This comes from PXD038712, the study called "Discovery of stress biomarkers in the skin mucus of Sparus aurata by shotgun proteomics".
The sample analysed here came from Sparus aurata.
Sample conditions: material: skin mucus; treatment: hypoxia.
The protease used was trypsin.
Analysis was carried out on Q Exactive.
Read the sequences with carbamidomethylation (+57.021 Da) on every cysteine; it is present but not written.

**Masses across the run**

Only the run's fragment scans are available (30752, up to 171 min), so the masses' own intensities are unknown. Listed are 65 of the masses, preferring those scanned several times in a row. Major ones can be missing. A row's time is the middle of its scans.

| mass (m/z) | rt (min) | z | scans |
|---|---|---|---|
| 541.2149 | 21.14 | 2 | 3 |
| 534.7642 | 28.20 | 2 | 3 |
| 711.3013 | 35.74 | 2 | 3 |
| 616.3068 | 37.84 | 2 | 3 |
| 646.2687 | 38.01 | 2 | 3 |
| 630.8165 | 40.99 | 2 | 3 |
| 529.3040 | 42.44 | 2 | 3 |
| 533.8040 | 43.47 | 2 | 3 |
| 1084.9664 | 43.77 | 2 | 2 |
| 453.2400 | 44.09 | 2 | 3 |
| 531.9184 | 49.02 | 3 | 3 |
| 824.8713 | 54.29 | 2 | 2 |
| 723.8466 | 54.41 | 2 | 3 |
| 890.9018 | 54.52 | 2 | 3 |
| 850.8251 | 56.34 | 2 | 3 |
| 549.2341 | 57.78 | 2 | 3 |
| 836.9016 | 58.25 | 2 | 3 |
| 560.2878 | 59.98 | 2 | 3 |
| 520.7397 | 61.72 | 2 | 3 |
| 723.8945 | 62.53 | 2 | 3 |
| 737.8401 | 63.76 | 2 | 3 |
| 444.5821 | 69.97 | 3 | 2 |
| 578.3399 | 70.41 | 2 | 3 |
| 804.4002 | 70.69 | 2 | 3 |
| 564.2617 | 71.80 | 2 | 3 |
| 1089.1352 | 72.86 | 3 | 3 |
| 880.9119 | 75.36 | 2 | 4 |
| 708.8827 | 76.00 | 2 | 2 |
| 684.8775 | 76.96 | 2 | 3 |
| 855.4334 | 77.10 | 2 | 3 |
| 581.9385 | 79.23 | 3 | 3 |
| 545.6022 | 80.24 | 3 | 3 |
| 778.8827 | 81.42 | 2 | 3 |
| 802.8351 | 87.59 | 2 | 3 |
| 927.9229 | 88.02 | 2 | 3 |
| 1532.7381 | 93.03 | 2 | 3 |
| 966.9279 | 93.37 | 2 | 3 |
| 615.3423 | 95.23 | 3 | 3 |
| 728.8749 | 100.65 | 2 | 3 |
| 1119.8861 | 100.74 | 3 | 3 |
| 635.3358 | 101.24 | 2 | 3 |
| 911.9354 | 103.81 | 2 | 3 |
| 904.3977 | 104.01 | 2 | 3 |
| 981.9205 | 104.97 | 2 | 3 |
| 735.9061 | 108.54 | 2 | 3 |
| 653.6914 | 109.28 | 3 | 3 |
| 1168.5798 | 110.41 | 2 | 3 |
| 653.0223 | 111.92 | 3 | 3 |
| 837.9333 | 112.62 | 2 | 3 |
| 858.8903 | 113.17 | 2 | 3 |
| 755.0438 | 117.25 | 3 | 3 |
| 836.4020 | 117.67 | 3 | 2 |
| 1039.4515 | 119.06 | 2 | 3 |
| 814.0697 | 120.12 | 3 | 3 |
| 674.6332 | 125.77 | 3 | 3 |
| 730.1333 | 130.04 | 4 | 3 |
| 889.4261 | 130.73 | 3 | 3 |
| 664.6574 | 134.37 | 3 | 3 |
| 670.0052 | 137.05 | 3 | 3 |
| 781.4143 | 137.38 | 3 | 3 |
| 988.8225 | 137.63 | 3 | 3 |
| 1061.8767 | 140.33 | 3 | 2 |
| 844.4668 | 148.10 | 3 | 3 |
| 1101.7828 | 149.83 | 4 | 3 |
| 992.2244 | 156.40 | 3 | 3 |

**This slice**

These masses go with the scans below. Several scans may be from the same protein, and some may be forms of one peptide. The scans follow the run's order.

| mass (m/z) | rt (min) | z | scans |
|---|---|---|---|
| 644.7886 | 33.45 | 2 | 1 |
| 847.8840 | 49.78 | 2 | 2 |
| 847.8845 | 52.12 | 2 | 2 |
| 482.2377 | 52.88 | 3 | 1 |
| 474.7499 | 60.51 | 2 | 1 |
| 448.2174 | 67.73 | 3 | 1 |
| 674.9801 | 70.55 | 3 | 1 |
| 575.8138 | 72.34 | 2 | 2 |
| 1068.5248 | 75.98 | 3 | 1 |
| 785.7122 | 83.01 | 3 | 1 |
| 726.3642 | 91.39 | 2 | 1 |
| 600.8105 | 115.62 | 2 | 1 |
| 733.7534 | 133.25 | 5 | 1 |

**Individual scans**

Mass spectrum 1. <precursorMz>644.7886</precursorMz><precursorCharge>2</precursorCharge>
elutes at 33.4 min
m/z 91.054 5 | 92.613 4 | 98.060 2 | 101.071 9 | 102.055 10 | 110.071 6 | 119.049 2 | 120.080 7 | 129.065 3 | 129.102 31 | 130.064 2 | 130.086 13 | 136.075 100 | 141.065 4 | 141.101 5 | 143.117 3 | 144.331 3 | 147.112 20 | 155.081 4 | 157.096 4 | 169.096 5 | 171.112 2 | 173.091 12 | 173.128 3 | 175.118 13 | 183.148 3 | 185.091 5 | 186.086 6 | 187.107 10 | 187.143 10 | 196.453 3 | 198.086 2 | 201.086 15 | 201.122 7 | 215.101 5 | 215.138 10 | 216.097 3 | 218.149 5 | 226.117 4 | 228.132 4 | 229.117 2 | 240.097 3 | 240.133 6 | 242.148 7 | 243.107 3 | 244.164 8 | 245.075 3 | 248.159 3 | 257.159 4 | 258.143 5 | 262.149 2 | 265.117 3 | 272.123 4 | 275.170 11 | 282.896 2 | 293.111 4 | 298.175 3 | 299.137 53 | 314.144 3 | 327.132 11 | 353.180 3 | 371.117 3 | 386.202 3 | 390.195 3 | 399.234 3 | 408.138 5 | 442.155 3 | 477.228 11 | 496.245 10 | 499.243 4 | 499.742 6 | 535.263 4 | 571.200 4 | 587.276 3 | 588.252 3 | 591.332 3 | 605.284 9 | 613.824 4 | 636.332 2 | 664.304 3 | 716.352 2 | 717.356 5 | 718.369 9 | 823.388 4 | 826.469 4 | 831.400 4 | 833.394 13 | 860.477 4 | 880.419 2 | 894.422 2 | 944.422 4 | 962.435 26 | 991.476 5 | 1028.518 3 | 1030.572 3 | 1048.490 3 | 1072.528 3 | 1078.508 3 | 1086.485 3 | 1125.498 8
Top hit: YYEDIQSDGAK, 99%
Matched peaks:
147.11  y1+
218.15  y2+
275.17  y3+
390.20  y4+
477.23  y5+
605.28  y6+
718.37  y7+
833.39  y8+
962.44  y9+
1125.50  y10+
327.13  b2+
571.20  b4+
129.10  y1-H2O+
130.09  y1-NH3+
201.12  y2-NH3+
257.16  y3-H2O+
258.14  y3-NH3+
587.28  y6-H2O+
944.42  y9-H2O+
299.14  a2+
129.07  int(GA)
198.09  int(QS-H2O)
216.10  int(QS)
229.12  int(DI)
242.15  int(IQ)
245.08  int(ED)
265.12  int(YE-CO)
293.11  int(YE)
408.14  int(YED)
101.07  immonium Q
102.06  immonium E
136.08  immonium Y

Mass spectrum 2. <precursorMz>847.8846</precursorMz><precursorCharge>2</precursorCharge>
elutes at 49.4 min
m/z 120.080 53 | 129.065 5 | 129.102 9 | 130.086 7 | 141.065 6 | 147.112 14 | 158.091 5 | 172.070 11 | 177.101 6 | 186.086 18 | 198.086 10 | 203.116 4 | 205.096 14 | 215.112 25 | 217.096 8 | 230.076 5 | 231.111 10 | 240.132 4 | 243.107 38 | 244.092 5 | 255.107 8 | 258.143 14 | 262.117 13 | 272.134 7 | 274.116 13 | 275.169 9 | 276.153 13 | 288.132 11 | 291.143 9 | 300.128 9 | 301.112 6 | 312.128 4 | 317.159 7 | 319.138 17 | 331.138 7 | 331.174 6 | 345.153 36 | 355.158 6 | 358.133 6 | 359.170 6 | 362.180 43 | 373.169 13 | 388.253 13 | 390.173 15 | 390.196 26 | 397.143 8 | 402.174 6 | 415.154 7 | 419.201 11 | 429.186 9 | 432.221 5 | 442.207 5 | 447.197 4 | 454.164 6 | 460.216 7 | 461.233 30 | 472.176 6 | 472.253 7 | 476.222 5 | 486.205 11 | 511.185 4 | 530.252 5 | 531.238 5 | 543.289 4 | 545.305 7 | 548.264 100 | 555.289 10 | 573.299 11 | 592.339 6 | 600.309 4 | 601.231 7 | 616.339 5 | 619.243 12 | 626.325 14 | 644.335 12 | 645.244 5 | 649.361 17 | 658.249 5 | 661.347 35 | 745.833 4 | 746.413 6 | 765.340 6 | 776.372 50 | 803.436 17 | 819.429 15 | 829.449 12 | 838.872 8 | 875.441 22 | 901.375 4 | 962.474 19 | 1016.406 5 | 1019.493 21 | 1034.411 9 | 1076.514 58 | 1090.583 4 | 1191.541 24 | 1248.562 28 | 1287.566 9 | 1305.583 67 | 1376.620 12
Top hit: LGSMDDSEGSNAQKQK, 85%; or something else, 15%
Matched peaks:
147.11  y1+
275.17  y2+
803.44  y7+
1076.51  y10+
1191.54  y11+
258.14  b3+
619.24  b6+
129.10  y1-H2O+
130.09  y1-NH3+
530.25  y10-NH3++
240.13  b3-H2O+
486.21  b5-H2O+
601.23  b6-H2O+
838.87  prec-H2O++

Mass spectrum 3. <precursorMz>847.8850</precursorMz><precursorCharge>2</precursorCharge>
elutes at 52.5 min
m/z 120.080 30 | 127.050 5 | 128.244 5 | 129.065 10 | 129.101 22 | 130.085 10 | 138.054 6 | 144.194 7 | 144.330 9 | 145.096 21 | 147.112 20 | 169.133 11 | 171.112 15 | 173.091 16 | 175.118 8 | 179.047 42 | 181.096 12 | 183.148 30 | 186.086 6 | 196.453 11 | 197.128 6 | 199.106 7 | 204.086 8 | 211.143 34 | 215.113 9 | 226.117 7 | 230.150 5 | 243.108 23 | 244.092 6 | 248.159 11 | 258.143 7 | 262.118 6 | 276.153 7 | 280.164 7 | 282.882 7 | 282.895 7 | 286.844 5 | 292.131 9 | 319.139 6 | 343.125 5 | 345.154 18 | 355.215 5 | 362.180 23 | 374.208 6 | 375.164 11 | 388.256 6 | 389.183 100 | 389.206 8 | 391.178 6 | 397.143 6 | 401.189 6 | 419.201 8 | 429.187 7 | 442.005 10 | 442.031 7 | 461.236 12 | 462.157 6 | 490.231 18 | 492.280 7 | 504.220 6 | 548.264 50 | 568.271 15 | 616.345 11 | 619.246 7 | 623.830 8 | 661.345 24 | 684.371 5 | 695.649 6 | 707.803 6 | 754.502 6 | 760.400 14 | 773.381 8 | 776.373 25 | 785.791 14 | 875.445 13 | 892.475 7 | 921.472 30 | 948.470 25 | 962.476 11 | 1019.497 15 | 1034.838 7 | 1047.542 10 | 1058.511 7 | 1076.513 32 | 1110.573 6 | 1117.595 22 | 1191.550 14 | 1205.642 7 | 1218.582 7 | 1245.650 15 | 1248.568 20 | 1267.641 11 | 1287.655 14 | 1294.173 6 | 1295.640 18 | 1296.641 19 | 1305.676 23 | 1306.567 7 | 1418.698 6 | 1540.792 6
Same precursor as scan 2, but 3 min later. Recurring here: that scan's b3+, y1+ and y11+.
Top hit: LGSMDDSEGSNAQKQK, 90%
Matched peaks:
147.11  y1+
1191.55  y11+
1306.57  y12+
171.11  b2+
258.14  b3+
389.18  b4+
129.10  y1-H2O+
130.09  y1-NH3+
1058.51  y10-H2O+
230.15  a3+

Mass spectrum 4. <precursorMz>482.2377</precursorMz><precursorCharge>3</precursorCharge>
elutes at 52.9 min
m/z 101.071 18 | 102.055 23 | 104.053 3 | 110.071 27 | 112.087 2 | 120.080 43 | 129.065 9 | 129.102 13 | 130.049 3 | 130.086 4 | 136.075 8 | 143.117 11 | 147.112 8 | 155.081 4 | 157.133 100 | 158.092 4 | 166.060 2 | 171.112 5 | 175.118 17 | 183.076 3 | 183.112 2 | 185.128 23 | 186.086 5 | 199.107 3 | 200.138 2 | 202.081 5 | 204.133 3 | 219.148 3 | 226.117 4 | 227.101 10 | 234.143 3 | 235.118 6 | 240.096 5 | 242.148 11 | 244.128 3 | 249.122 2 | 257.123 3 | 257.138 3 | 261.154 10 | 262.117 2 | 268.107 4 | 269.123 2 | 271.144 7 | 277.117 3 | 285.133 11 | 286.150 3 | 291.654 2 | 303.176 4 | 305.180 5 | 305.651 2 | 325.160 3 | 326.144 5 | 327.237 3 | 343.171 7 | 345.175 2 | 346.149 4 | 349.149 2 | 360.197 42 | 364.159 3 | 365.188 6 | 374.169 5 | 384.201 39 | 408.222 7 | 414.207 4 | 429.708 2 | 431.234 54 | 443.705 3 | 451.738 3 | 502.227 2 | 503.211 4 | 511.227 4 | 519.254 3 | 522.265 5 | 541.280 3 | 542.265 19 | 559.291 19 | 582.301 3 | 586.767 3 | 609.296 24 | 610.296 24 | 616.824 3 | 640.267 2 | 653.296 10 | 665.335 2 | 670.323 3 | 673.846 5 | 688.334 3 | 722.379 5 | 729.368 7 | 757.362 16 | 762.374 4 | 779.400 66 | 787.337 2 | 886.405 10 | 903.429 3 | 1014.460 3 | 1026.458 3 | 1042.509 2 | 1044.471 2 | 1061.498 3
Top hit: VFHPEFEQAGQR, 99%
Matched peaks:
175.12  y1+
303.18  y2+
360.20  y3+
431.23  y4+
559.29  y5+
688.33  y6+
1061.50  y9+
384.20  b3+
610.30  b5+
305.65  b5++
757.36  b6+
886.41  b7+
443.71  b7++
1014.46  b8+
158.09  y1-NH3+
286.15  y2-NH3+
343.17  y3-NH3+
414.21  y4-NH3+
542.27  y5-NH3+
670.32  y6-H2O+
1044.47  y9-NH3+
219.15  a2+
582.30  a5+
729.37  a6+
257.12  int(QAG)
346.15  int(HPE-H2O)
364.16  int(HPE)
374.17  int(PEF)
503.21  int(PEFE)
511.23  int(FHPE)
101.07  immonium Q
102.06  immonium E
110.07  immonium H
112.09  immonium R-NH3
120.08  immonium F
Looks chimeric with: AIGISNFNK (2+), giving y1+ 147.11, b2+ 185.13, b3+ 242.15, y2+ 261.15, y3+ 408.22, y4+ 522.27, y5+ 609.30, y6+ 722.38, y7+ 779.40

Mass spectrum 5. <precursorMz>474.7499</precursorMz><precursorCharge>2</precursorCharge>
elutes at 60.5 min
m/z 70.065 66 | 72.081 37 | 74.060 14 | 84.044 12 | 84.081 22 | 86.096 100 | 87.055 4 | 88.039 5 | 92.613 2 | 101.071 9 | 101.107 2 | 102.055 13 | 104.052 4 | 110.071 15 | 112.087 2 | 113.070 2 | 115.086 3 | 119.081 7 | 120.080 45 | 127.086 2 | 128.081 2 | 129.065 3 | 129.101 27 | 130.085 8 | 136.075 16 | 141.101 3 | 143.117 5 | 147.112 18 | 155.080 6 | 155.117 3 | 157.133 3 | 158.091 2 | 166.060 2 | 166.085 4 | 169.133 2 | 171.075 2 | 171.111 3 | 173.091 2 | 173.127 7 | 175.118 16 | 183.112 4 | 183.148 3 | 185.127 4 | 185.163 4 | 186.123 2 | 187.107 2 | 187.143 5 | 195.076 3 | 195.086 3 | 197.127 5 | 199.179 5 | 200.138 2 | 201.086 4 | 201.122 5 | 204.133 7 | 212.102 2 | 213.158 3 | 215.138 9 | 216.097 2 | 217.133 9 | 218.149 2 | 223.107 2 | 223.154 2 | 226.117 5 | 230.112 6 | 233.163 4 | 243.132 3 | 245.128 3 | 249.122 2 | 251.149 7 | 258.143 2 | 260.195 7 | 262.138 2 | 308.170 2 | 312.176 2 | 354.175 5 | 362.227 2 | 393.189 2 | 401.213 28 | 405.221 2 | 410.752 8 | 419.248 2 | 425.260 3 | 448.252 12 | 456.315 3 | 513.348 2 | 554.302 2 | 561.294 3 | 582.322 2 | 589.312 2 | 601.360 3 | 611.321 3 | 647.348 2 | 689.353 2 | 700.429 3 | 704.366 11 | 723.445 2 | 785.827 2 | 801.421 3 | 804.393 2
Top hit: FPGAQPFGK, 99%
Matched peaks:
147.11  y1+
204.13  y2+
448.25  y4+
647.35  y6+
704.37  y7+
801.42  y8+
401.21  y8++
245.13  b2+
129.10  y1-H2O+
130.09  y1-NH3+
186.12  y2-H2O+
187.11  y2-NH3+
217.13  a2+
226.12  int(PGA)
354.18  int(PGAQ)
70.07  immonium P
84.04  immonium Q-NH3
84.08  immonium K-NH3
101.07  immonium Q
101.11  immonium K
120.08  immonium F

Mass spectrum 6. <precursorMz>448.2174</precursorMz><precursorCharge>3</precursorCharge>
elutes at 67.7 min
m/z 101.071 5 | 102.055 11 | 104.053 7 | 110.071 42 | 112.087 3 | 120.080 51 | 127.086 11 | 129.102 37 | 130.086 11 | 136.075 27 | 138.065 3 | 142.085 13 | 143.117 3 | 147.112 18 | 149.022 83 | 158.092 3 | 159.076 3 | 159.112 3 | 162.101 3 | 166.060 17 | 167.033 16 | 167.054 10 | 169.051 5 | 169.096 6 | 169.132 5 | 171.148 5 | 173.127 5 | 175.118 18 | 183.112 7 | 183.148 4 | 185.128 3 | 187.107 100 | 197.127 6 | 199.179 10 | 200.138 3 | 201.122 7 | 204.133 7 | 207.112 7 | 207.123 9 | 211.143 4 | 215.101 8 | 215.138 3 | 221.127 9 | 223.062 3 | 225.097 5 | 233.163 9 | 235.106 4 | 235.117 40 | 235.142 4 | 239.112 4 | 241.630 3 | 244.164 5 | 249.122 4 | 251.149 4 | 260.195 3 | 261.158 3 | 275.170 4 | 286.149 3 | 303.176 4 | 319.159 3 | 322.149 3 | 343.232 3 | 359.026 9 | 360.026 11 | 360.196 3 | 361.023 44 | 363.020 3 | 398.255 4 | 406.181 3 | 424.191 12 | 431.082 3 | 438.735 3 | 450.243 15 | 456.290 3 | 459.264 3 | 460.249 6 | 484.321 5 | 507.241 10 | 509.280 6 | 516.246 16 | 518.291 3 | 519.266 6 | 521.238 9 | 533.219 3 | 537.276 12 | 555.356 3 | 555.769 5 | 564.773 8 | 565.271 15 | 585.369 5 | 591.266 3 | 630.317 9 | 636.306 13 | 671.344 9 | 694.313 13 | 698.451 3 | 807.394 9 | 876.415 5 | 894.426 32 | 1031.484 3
Top hit: DVPHSLEDFQR, 99%
Matched peaks:
175.12  y1+
303.18  y2+
450.24  y3+
565.27  y4+
694.31  y5+
807.39  y6+
894.43  y7+
1031.48  y8+
516.25  y8++
564.77  y9++
215.10  b2+
158.09  y1-NH3+
286.15  y2-NH3+
876.42  y7-H2O+
507.24  y8-H2O++
555.77  y9-H2O++
187.11  a2+
322.15  int(PHS)
101.07  immonium Q
102.06  immonium E
110.07  immonium H
112.09  immonium R-NH3
120.08  immonium F

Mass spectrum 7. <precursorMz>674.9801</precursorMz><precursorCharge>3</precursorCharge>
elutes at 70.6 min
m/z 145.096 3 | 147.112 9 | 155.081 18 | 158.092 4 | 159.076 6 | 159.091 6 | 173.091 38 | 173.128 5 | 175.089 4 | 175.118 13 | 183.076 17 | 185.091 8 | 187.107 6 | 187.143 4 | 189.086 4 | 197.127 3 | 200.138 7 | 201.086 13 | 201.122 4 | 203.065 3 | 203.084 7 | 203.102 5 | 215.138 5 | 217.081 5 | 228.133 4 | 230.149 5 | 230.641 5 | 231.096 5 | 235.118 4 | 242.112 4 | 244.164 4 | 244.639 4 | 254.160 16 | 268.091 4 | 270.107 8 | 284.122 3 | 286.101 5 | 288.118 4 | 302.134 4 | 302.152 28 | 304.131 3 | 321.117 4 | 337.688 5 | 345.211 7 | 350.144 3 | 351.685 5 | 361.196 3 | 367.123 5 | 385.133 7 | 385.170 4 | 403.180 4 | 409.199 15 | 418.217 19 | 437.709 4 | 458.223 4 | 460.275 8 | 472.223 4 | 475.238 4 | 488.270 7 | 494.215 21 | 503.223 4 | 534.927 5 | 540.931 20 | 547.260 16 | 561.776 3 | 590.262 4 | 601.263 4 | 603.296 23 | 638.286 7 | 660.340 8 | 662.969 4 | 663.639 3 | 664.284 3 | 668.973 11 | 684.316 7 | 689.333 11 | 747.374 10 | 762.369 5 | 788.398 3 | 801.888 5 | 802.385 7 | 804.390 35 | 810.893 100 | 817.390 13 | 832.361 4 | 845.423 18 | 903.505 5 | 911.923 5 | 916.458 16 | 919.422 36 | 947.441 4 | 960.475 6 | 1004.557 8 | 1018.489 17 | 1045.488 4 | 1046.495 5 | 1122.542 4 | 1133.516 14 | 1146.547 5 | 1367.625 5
Top hit: EASDPRPHDVDGSLEGWR, 99%
Matched peaks:
175.12  y1+
361.20  y2+
418.22  y3+
547.26  y4+
660.34  y5+
747.37  y6+
804.39  y7+
919.42  y8+
1018.49  y9+
1133.52  y10+
1367.63  y12+
684.32  y12++
762.37  y13++
810.89  y14++
911.92  y16++
947.44  y17++
201.09  b2+
288.12  b3+
503.22  b9++
158.09  y1-NH3+
801.89  y14-H2O++
802.39  y14-NH3++
183.08  b2-H2O+
270.11  b3-H2O+
385.13  b4-H2O+
638.29  b6-H2O+
494.22  b9-H2O++
601.26  b11-H2O++
173.09  a2+
668.97  prec-H2O+++
159.08  int(AS)
173.13  int(SL-CO)
201.12  int(SL)
203.07  int(SD)
235.12  int(PH)
254.16  int(PR)
350.14  int(PHD)
488.27  int(PRPH)
603.30  int(PRPHD)
159.09  immonium W

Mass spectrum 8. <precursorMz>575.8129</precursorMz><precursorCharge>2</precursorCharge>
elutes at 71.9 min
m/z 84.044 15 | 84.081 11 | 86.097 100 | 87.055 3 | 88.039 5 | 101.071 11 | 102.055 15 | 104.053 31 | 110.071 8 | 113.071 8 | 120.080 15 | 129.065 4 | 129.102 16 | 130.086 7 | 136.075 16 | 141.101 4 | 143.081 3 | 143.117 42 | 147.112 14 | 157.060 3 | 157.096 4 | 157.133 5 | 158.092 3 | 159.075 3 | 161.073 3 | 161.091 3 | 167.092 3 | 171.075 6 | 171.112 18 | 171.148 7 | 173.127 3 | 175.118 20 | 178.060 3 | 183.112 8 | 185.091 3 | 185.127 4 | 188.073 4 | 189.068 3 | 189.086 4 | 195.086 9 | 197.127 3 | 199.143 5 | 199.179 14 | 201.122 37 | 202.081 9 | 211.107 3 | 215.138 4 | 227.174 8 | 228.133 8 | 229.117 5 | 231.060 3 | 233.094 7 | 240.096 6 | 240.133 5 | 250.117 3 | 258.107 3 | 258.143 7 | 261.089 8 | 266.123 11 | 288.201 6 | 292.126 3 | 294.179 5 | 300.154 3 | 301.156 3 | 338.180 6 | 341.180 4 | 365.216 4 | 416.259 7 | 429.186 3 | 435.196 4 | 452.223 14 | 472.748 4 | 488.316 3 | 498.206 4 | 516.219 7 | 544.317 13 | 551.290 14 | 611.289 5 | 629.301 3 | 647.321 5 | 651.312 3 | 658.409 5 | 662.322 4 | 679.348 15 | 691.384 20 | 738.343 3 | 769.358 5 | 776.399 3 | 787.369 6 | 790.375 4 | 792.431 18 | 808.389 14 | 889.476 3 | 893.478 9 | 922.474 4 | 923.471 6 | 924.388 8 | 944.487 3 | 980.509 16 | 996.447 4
Top hit: GLSTTFQQLR, 99%
Matched peaks:
175.12  y1+
288.20  y2+
416.26  y3+
544.32  y4+
691.38  y5+
792.43  y6+
893.48  y7+
980.51  y8+
171.11  b2+
258.14  b3+
158.09  y1-NH3+
240.13  b3-H2O+
341.18  b4-H2O+
143.12  a2+
84.04  immonium Q-NH3
86.10  immonium L/I
101.07  immonium Q
120.08  immonium F
Looks chimeric with: GHAYSITGMEQVNYR (3+), giving b2+ 195.09, b3+ 266.12, y2+ 338.18, b4+ 429.19, y3+ 452.22, b5+ 516.22, y4+ 551.29, b6+ 629.30, y5+ 679.35, b8+ 787.37, y6+ 808.39, y8+ 996.45

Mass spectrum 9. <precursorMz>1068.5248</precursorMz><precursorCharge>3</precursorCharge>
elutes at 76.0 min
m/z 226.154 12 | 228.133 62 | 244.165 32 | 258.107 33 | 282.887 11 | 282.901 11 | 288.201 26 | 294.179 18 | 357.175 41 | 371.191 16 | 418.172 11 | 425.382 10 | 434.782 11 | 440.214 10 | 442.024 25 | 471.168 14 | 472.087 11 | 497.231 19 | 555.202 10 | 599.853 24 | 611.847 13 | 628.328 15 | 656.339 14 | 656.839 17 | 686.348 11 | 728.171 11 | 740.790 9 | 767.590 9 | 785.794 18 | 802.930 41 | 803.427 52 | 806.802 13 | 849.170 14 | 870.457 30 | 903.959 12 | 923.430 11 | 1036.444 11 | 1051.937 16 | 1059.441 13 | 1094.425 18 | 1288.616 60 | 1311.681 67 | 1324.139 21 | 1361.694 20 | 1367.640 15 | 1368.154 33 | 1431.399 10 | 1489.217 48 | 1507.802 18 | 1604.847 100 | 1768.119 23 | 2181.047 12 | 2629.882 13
Top hit: VQELSAPDEEQANSTPPVPESKPSEAELPK, 90%
Matched peaks:
244.17  y2+
870.46  y8+
1311.68  y12+
656.34  y12++
1507.80  y14+
1604.85  y15+
802.93  y15++
1288.62  y24++
1367.64  y26++
228.13  b2+
357.18  b3+
628.33  b6+
1324.14  b25++
226.15  y2-H2O+
258.11  int(QE)
294.18  int(PPV)
371.19  int(QEL)
471.17  int(PDEE)
656.84  y12++ 13C
803.43  y15++ 13C

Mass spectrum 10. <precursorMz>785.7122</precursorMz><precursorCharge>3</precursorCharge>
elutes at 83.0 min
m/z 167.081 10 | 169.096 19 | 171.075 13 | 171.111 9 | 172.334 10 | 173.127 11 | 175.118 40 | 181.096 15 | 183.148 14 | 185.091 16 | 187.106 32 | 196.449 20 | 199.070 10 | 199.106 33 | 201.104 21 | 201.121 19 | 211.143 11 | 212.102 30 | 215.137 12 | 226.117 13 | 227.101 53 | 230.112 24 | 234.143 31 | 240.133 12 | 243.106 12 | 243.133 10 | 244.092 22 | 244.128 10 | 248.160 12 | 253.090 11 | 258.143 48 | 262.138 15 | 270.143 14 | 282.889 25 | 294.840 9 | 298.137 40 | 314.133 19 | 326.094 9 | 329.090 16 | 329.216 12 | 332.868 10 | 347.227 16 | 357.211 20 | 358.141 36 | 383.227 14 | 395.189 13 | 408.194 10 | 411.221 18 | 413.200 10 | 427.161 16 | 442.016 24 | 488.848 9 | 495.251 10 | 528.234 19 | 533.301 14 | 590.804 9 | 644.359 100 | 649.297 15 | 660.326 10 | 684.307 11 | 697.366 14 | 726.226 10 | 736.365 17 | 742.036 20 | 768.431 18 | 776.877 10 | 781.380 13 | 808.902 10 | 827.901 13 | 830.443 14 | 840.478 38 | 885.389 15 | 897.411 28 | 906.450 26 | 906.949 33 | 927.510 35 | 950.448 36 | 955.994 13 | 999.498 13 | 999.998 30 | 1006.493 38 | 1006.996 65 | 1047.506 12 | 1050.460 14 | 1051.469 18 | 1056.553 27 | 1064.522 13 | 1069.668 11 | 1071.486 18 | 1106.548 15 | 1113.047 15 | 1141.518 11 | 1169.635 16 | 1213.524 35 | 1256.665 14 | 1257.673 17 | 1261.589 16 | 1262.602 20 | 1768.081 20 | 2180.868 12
Top hit: MPESVTSETHSLESPVPAEISK, 90%
Matched peaks:
234.14  y2+
347.23  y3+
644.36  y6+
840.48  y8+
927.51  y9+
1056.55  y10+
1169.64  y11+
1256.67  y12+
697.37  y13++
906.45  y17++
999.50  y19++
742.04  y21+++
358.14  b3+
329.22  y3-H2O+
427.16  b4-H2O+
201.10  a2+
298.14  int(PAE)
314.13  int(PES)
411.22  int(PAEI)
413.20  int(PESV)
906.95  y17++ 13C
1000.00  y19++ 13C
1257.67  y12+ 13C

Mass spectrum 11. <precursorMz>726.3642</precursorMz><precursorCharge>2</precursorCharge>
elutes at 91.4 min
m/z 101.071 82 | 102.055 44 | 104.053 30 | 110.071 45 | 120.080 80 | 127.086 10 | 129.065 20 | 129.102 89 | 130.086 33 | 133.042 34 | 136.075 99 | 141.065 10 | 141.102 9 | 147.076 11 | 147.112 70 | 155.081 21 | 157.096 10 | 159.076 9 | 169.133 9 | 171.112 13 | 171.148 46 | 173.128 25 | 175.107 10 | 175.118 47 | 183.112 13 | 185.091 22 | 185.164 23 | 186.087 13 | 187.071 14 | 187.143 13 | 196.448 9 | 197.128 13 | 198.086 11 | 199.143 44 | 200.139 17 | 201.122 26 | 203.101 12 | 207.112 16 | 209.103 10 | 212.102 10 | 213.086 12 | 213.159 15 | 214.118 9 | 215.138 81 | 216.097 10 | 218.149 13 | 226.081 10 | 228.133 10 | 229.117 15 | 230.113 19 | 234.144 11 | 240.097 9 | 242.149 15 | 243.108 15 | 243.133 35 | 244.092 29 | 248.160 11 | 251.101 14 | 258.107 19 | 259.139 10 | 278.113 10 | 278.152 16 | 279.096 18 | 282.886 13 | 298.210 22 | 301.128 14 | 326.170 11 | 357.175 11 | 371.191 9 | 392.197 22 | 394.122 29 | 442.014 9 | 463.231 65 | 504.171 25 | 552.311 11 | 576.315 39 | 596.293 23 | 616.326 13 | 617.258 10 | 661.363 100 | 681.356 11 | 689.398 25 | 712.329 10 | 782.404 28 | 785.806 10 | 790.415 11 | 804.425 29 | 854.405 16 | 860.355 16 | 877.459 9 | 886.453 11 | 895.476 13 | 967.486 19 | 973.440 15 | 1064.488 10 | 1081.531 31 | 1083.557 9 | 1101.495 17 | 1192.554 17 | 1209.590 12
Top hit: LEQNYDLIANMK, 99%
Matched peaks:
147.11  y1+
278.15  y2+
392.20  y3+
463.23  y4+
576.32  y5+
689.40  y6+
804.43  y7+
967.49  y8+
1081.53  y9+
1209.59  y10+
243.13  b2+
371.19  b3+
129.10  y1-H2O+
130.09  y1-NH3+
1192.55  y10-NH3+
596.29  y10-H2O++
215.14  a2+
298.21  int(LIA)
101.07  immonium Q
102.06  immonium E
104.05  immonium M
136.08  immonium Y

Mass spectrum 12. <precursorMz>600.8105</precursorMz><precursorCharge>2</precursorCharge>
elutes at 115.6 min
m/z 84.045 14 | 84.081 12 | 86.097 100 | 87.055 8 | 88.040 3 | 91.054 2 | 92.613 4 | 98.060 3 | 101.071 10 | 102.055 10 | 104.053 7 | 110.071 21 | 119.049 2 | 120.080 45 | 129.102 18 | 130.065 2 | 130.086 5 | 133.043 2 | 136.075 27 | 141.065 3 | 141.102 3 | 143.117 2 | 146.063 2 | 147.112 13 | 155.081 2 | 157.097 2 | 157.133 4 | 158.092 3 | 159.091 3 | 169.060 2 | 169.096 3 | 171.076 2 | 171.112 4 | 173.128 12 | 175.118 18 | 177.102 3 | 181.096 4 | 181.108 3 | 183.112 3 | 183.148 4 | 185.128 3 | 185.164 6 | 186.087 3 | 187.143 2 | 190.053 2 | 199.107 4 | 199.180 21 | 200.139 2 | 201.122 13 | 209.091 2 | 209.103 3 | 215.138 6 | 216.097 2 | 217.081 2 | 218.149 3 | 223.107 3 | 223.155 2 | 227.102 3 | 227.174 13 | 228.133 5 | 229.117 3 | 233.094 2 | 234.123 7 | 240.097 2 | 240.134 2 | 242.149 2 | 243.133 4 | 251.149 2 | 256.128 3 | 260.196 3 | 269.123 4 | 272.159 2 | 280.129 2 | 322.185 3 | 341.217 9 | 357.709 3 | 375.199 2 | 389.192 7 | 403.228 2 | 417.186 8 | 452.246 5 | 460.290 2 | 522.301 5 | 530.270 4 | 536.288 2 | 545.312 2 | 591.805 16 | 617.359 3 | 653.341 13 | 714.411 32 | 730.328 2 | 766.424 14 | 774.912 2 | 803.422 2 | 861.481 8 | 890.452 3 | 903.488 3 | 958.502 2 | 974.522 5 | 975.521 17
Top hit: EPAHLMSLFR, 99%
Matched peaks:
175.12  y1+
322.19  y2+
522.30  y4+
653.34  y5+
766.42  y6+
903.49  y7+
452.25  y7++
974.52  y8+
536.29  y9++
227.10  b2+
158.09  y1-NH3+
375.20  y6-NH3++
209.09  b2-H2O+
280.13  b3-H2O+
417.19  b4-H2O+
530.27  b5-H2O+
102.06  a1+
199.11  a2+
591.81  prec-H2O++
141.10  int(PA-CO)
169.10  int(PA)
173.13  int(SL-CO)
181.11  int(AH-CO)
183.11  int(SL-H2O)
201.12  int(SL)
209.10  int(AH)
223.16  int(HL-CO)
251.15  int(HL)
84.05  immonium E-H2O
86.10  immonium L/I
104.05  immonium M
110.07  immonium H
120.08  immonium F
Looks chimeric with: LLNFPTIVER (2+), giving b2+ 227.17, b3+ 341.22, y3+ 403.23, y5+ 617.36, y6+ 714.41, y7+ 861.48, y8+ 975.52

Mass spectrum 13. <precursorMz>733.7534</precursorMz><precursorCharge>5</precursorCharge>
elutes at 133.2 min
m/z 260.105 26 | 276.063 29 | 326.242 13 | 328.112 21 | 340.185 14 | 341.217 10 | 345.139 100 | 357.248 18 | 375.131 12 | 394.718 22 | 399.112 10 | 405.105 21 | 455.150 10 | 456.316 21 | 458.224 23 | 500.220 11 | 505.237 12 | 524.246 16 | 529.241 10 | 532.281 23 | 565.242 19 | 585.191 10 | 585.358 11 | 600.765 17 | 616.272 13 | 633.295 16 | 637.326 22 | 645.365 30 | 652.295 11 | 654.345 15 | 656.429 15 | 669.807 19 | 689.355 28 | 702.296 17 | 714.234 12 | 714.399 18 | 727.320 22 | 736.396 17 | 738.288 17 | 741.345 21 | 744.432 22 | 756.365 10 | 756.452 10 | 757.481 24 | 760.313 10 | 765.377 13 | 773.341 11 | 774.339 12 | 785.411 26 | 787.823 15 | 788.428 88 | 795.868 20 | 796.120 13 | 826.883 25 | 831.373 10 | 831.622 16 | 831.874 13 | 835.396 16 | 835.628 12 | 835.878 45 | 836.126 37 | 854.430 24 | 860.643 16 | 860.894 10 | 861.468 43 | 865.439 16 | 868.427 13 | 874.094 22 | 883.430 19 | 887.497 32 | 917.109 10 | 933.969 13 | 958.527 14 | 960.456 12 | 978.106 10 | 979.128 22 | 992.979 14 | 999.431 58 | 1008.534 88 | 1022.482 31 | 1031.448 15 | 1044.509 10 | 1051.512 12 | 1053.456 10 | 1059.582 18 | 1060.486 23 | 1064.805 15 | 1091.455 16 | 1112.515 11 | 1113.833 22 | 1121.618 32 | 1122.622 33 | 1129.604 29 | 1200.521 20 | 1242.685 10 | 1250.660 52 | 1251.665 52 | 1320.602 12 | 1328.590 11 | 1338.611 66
Top hit: LLVCDEGEEPERMLEVLGEKPELPEAHSDDTK, 90%
Matched peaks:
565.24  y5+
702.30  y6+
773.34  y7+
999.43  y9+
500.22  y9++
1112.52  y10+
1338.61  y12+
669.81  y12++
826.88  y15++
883.43  y16++
874.09  y23+++
917.11  y24+++
979.13  y26+++
1060.49  y28+++
1113.83  y29+++
326.24  b3+
1320.60  y12-H2O+

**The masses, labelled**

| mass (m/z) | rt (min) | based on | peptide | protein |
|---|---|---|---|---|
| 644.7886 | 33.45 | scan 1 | YYEDIQSDGAK | man2c1 |
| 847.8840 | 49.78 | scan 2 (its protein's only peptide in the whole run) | LGSMDDSEGSNAQKQK | KIF5B (rests on one peptide) |
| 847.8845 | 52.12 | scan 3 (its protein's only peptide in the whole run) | LGSMDDSEGSNAQKQK | KIF5B (rests on one peptide) |
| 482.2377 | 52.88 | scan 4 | VFHPEFEQAGQR | GSN |
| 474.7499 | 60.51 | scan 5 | FPGAQPFGK | ifi44g |
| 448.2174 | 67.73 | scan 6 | DVPHSLEDFQR | HSD17B10 |
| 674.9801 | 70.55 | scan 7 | EASDPRPHDVDGSLEGWR | CAPZA2 |
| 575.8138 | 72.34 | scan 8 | GLSTTFQQLR | ifi44g |
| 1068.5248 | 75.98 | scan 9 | VQELSAPDEEQANSTPPVPESKPSEAELPK | fam83ha |
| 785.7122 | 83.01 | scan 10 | MPESVTSETHSLESPVPAEISK | fam83ha |
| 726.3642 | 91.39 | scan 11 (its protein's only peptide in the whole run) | LEQNYDLIANMK | SERPIND1 (rests on one peptide) |
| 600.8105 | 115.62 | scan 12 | EPAHLMSLFR | GSN |
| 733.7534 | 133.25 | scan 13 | LLVCDEGEEPERMLEVLGEKPELPEAHSDDTK | GSN |

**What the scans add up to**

- Scans 4, 12 and 13: 3 peptides of Gelsolin (GSN, A0A671U3D8). These scans cover residues 55-66, 259-290 and 536-545 of its 784 residues.
- Scans 5 and 8: 2 peptides of G domain-containing protein (ifi44g, A0A671V6D9). These scans cover residues 69-77 and 248-257 of its 358 residues.
- Scans 9 and 10: 2 peptides of Protein FAM83H-like (fam83ha, A0A671XJY7). These scans cover residues 813-842 and 1367-1388 of its 1568 residues.